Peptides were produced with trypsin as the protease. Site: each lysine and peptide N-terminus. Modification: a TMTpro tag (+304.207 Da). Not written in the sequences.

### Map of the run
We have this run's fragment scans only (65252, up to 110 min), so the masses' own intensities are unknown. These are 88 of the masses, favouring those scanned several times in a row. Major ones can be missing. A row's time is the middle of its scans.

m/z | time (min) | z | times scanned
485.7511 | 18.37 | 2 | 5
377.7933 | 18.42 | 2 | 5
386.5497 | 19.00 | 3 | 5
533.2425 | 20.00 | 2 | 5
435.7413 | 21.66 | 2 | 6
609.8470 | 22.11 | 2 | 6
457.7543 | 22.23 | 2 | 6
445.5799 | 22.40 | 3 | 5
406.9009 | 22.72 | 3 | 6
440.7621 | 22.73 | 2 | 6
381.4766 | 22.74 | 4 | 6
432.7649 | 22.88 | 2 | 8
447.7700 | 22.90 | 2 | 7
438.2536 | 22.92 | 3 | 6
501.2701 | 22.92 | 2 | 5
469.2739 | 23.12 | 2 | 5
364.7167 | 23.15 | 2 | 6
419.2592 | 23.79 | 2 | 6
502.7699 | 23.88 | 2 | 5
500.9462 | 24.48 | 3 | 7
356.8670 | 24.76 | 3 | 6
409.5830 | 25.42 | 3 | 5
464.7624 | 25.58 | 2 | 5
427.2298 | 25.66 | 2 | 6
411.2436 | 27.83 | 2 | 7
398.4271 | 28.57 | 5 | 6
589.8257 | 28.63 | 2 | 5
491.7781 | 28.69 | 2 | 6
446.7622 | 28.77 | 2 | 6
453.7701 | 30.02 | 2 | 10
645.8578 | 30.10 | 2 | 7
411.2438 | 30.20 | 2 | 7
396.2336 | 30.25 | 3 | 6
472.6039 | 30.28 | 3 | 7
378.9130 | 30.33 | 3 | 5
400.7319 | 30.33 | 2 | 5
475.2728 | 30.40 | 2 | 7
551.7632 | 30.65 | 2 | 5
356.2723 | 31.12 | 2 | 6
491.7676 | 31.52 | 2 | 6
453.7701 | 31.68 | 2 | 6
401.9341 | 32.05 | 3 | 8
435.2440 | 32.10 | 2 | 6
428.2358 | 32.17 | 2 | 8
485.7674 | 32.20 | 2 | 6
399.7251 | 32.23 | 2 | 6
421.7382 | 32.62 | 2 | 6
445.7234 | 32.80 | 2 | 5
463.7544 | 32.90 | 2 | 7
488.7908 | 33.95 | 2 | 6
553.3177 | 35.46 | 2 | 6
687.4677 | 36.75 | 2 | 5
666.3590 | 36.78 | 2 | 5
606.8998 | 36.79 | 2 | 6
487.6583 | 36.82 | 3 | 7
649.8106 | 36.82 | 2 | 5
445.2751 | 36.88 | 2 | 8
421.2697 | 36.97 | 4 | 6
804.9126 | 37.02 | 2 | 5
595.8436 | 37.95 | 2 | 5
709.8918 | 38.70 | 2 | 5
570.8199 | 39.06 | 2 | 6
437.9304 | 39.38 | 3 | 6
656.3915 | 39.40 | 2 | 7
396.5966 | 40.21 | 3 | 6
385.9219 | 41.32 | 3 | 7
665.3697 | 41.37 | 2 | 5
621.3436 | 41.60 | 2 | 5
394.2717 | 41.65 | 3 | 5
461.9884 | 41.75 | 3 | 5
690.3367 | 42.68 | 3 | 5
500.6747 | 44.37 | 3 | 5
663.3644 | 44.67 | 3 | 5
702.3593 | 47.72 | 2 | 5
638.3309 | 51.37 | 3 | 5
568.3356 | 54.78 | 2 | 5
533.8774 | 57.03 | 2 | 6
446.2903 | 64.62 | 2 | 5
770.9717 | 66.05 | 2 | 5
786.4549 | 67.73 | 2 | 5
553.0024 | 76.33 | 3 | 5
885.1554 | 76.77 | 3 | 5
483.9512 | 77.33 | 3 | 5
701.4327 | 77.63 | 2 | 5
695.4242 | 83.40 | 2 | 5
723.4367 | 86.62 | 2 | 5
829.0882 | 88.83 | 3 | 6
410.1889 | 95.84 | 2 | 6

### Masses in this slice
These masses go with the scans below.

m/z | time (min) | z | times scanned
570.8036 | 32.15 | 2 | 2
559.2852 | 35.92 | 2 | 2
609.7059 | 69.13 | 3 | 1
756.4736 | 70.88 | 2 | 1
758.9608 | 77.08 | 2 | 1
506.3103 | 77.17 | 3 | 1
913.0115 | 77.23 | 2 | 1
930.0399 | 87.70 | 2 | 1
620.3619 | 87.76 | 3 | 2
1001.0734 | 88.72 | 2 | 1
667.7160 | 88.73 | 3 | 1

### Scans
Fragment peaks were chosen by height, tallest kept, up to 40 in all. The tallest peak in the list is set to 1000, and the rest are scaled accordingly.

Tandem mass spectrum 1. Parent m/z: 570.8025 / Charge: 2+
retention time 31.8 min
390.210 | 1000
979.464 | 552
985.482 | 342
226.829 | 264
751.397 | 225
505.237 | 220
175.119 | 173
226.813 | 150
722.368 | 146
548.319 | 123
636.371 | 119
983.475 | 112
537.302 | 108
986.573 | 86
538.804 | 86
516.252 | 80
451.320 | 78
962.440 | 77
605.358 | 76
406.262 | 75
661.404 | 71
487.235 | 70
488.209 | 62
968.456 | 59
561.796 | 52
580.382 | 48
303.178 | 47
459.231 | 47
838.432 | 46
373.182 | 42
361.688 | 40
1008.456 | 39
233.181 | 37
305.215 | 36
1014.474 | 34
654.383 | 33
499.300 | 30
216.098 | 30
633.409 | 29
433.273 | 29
Assignments: y1 +R 175.119, y2 +Q 303.178, y3 +S 390.210, y4 +N[Deamidated] 505.237, b1 +T 406.262, b2 +M 537.302, b3 +V 636.371, b4 +N[Deamidated] 751.397, b5 +S 838.432, y3-NH3 373.182, y4-NH3 488.209, precursor-H2O(2+) 561.796, internal SQ 216.098, whole tag 305.215
Candidates: {"TMVN[Deamidated]SQR": "99%"}

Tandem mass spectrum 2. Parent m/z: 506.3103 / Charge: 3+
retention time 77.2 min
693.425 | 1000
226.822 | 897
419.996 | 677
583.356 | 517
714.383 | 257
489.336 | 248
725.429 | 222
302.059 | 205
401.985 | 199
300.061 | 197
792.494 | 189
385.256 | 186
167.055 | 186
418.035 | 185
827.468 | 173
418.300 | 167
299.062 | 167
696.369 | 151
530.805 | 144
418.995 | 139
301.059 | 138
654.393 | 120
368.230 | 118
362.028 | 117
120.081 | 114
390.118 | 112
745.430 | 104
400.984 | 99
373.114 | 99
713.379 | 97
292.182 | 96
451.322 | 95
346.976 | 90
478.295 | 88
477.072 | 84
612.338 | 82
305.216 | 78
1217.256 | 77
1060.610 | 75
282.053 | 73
Assignments: y3 +PIR 385.256, y5 +PT 583.356, y5(2+) 292.182, y6 +A 654.393, y7 +A 725.429, b1 +L 418.300, b2 +A 489.336, b4 +FG 693.425, b5 +V 792.494, y3-NH3 368.230, imm. F 120.081, whole tag 305.216
Candidates: {"LAFGVAAPTPIR": "99%"}

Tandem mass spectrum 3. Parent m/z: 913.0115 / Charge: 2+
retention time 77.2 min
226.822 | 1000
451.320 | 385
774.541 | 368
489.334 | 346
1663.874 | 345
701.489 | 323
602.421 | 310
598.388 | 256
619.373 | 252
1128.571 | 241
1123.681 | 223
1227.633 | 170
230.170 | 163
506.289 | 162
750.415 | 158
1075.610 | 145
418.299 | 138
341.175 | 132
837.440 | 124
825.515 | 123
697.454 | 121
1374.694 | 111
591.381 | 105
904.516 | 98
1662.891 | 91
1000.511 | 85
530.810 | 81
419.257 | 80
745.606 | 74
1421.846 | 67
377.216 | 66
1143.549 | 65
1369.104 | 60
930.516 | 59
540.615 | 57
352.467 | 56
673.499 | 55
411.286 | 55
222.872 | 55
Assignments: y1 +K 451.320, y2 +F 598.388, y3 +V 697.454, y4 +Q 825.515, y6 +SY 1075.610, b1 +N 419.257, b2 +S 506.289, b3 +L 619.373, b4 +M 750.415, b5 +S 837.440, b6 +Y 1000.511, b7 +Q 1128.571, b8 +V 1227.633, b9 +F 1374.694, a3 591.381
Candidates: {"NSLMSYQVFK": "99%"}
Probable second peptide in the scan: LAIVPDHPLLK/2 at m/z 912.58, with b2 489.334, b3 602.421, b4 701.489, y4 774.541, y7 1123.681

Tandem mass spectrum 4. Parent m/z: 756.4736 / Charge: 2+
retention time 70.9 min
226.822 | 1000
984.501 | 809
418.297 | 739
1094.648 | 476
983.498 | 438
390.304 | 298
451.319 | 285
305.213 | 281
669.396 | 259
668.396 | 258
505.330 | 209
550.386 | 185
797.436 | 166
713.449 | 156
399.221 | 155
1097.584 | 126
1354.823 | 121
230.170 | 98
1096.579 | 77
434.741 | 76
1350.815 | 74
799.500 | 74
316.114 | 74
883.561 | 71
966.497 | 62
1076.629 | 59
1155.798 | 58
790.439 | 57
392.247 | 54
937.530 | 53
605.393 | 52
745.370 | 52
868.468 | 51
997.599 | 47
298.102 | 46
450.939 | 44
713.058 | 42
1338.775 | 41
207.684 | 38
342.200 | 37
Assignments: y1 +K 451.319, y2 +V 550.386, y3 +Y 713.449, y5 +GL 883.561, y6 +N 997.599, y7 +P 1094.648, b1 +I 418.297, b5 799.500, a1 390.304, whole tag 305.213
Candidates: {"IPNGLYVK": "90%"}

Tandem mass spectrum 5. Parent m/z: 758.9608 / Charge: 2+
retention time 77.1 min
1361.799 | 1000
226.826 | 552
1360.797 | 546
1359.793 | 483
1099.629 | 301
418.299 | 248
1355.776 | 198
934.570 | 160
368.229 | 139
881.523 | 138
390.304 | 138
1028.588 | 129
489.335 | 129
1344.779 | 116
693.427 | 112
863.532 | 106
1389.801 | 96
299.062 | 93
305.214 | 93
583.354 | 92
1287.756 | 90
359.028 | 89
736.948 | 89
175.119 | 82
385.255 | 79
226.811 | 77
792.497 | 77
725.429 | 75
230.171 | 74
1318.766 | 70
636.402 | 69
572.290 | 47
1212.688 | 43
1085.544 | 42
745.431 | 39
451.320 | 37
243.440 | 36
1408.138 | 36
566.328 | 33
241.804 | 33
The same neutral mass as scan 2, at another charge and at about the same time. The peaks in common include that scan's b1, b2, b4, b5, y3, y5 and y7.
Assignments: y1 +R 175.119, y3 +PI 385.255, y5 +PT 583.354, y7 +AA 725.429, y9 +GV 881.523, y10 +F 1028.588, y11 +A 1099.629, b1 +L 418.299, b2 +A 489.335, b3 +F 636.402, b4 +G 693.427, b5 +V 792.497, b6 +A 863.532, b7 +A 934.570, y3-NH3 368.229, y5-NH3 566.328, a1 390.304, whole tag 305.214
Candidates: {"LAFGVAAPTPIR": "99%"}

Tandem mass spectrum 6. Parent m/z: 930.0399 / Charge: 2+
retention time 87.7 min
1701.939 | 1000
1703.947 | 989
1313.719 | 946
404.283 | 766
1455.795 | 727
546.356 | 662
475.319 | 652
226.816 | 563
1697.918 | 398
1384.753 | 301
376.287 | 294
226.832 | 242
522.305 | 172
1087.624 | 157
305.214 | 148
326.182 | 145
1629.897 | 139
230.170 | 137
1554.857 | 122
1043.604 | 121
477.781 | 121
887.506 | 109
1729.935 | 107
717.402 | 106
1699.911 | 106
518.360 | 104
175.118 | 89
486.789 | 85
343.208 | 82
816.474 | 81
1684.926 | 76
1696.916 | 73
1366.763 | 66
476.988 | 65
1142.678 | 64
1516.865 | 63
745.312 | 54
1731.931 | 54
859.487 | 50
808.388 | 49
Assignments: y1 +R 175.118, y3 +PA 343.208, y6 +LFN 717.402, y7 +V 816.474, y8 +A 887.506, y10 +SL 1087.624, y12 +PE 1313.719, y13 +A 1384.753, y14 +A 1455.795, b1 +V 404.283, b2 +A 475.319, b3 +A 546.356, b6 +PES 859.487, b8 +LA 1043.604, b9 +V 1142.678, b12 +LFN 1516.865, y3-NH3 326.182, a1 376.287, a3 518.360, whole tag 305.214
Candidates: {"VAAPESLAVLFNPAR": "99%"}

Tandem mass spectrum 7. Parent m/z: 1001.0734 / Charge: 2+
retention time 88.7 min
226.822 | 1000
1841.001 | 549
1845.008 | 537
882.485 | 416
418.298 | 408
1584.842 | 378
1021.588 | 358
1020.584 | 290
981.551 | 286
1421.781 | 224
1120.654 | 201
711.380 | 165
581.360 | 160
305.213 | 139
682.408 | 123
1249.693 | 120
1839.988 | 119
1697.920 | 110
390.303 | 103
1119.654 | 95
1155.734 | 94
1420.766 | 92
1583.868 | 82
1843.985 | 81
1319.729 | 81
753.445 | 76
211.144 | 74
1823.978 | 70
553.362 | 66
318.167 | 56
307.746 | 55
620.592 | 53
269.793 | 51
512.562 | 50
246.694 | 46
Assignments: y5 711.380, y8 +PVL 1020.584, y9 +V 1119.654, y11 +AE 1319.729, y12 +T 1420.766, b1 +L 418.298, b2 +Y 581.360, b3 +T 682.408, b4 +A 753.445, b5 +E 882.485, b6 +V 981.551, a1 390.303, a2 553.362, whole tag 305.213, y8 13C 1021.588
Candidates: {"LYTAEVPVLPLYYR": "99%"}

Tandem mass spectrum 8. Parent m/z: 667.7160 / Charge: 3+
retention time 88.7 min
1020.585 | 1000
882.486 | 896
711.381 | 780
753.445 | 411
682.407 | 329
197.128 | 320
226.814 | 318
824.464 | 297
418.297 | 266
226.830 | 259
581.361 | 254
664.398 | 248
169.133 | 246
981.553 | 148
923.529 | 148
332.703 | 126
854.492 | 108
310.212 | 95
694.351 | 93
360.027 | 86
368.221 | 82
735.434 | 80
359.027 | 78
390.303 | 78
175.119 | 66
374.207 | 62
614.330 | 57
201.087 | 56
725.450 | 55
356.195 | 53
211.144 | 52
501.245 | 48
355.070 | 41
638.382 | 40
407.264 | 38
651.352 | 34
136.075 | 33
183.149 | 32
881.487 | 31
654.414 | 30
The same neutral mass as scan 7, in a different charge state and at about the same time. Shared peaks include that scan's b1, b2, b3, b4, b5, b6, y5 and y8.
Assignments: y1 +R 175.119, y3 +YY 501.245, y4 +L 614.330, y5 +P 711.381, y5(2+) 356.195, y6 +L 824.464, y7 +V 923.529, y8 +P 1020.585, b1 +L 418.297, b2 +Y 581.361, b3 +T 682.407, b4 +A 753.445, b5 +E 882.486, b6 +V 981.553, y5-NH3 694.351, b3-H2O 664.398, b4-H2O 735.434, a1 390.303, a3 654.414, a4 725.450, a5 854.492, internal VP-CO 169.133, internal LP-CO 183.149, internal VP 197.128, internal AE 201.087, internal LP 211.144, internal PVL 310.212, internal PLY 374.207, internal PVLP 407.264, imm. Y 136.075
Candidates: {"LYTAEVPVLPLYYR": "99%"}

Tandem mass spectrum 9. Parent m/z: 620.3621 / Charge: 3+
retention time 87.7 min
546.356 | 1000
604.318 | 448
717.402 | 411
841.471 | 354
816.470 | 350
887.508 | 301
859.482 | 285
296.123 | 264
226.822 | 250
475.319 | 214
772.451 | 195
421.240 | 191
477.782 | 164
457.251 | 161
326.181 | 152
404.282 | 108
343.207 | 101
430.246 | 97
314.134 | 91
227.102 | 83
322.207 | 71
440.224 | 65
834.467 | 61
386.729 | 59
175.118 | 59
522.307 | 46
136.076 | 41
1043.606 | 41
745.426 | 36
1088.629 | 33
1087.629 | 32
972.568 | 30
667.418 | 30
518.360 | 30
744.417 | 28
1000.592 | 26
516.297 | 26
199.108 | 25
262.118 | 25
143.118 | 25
The same neutral mass as scan 6, in a different charge state and at about the same time. Recurring here: scan 6's b6, b8, y1, y3, y6, y7, y8 and y10.
Assignments: y1 +R 175.118, y3 +PA 343.207, y4 +N 457.251, y5 +F 604.318, y6 +L 717.402, y7 +V 816.470, y8 +A 887.508, y9 +L 1000.592, y10 +S 1087.629, b1 +V 404.282, b2 +A 475.319, b3 +A 546.356, b5 +PE 772.451, b6 +S 859.482, b7 +L 972.568, b8 +A 1043.606, y3-NH3 326.181, y4-NH3 440.224, b6-H2O 841.471, a3 518.360, internal PE-CO 199.108, internal PE 227.102, internal FN 262.118, internal PES-H2O 296.123, internal PES 314.134, y10 13C 1088.629
Candidates: {"VAAPESLAVLFNPAR": "99%"}

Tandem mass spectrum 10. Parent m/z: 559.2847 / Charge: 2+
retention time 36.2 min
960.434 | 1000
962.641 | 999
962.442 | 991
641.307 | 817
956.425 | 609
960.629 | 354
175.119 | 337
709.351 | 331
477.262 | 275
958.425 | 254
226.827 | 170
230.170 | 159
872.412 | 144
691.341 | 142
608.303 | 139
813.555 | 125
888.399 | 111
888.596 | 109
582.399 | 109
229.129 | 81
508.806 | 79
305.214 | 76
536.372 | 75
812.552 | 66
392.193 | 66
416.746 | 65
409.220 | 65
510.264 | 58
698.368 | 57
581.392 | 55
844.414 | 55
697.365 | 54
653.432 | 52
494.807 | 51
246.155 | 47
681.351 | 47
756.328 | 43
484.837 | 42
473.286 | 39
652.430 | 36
Assignments: y1 +R 175.119, y2 +A 246.155, y3 +Y 409.220, y4 +T 510.264, y5 +M 641.307, y6 +D 756.328, b2 +GD 477.262, b3 +M 608.303, b4 +T 709.351, b5 +Y 872.412, y2-NH3 229.129, y3-NH3 392.193, b4-H2O 691.341, a4 681.351, a5 844.414, whole tag 305.214
Candidates: {"GDMTYAR": "99%"}

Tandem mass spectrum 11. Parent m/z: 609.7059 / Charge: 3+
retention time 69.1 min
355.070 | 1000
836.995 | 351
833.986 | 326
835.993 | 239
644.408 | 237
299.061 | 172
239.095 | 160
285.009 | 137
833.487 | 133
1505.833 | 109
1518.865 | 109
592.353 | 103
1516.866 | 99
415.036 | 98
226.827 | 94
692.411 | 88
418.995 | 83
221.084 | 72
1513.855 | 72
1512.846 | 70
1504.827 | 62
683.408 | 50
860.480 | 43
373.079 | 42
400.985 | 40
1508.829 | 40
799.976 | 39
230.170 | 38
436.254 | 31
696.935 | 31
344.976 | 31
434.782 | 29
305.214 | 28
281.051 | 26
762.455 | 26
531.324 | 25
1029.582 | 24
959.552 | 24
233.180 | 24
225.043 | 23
Assignments: y5 531.324, y6 +I 644.408, y8 +TD 860.480, y9 +V 959.552, b1 +M 436.254, b2(2+) +K 434.782, b5(2+) +VTD 592.353, b7(2+) +IS 692.411, b7-H2O(2+) 683.408, whole tag 305.214
Candidates: {"MKVTDISVLGR": "90%"}

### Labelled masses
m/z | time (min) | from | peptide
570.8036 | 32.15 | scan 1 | TMVN[Deamidated]SQR
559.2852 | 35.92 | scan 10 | GDMTYAR
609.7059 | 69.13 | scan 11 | MKVTDISVLGR
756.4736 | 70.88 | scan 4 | IPNGLYVK
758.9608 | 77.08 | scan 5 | LAFGVAAPTPIR
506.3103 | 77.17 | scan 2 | LAFGVAAPTPIR
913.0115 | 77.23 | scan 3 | NSLMSYQVFK
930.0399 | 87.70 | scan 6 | VAAPESLAVLFNPAR
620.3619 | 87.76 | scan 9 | VAAPESLAVLFNPAR
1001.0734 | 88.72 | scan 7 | LYTAEVPVLPLYYR
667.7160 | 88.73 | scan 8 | LYTAEVPVLPLYYR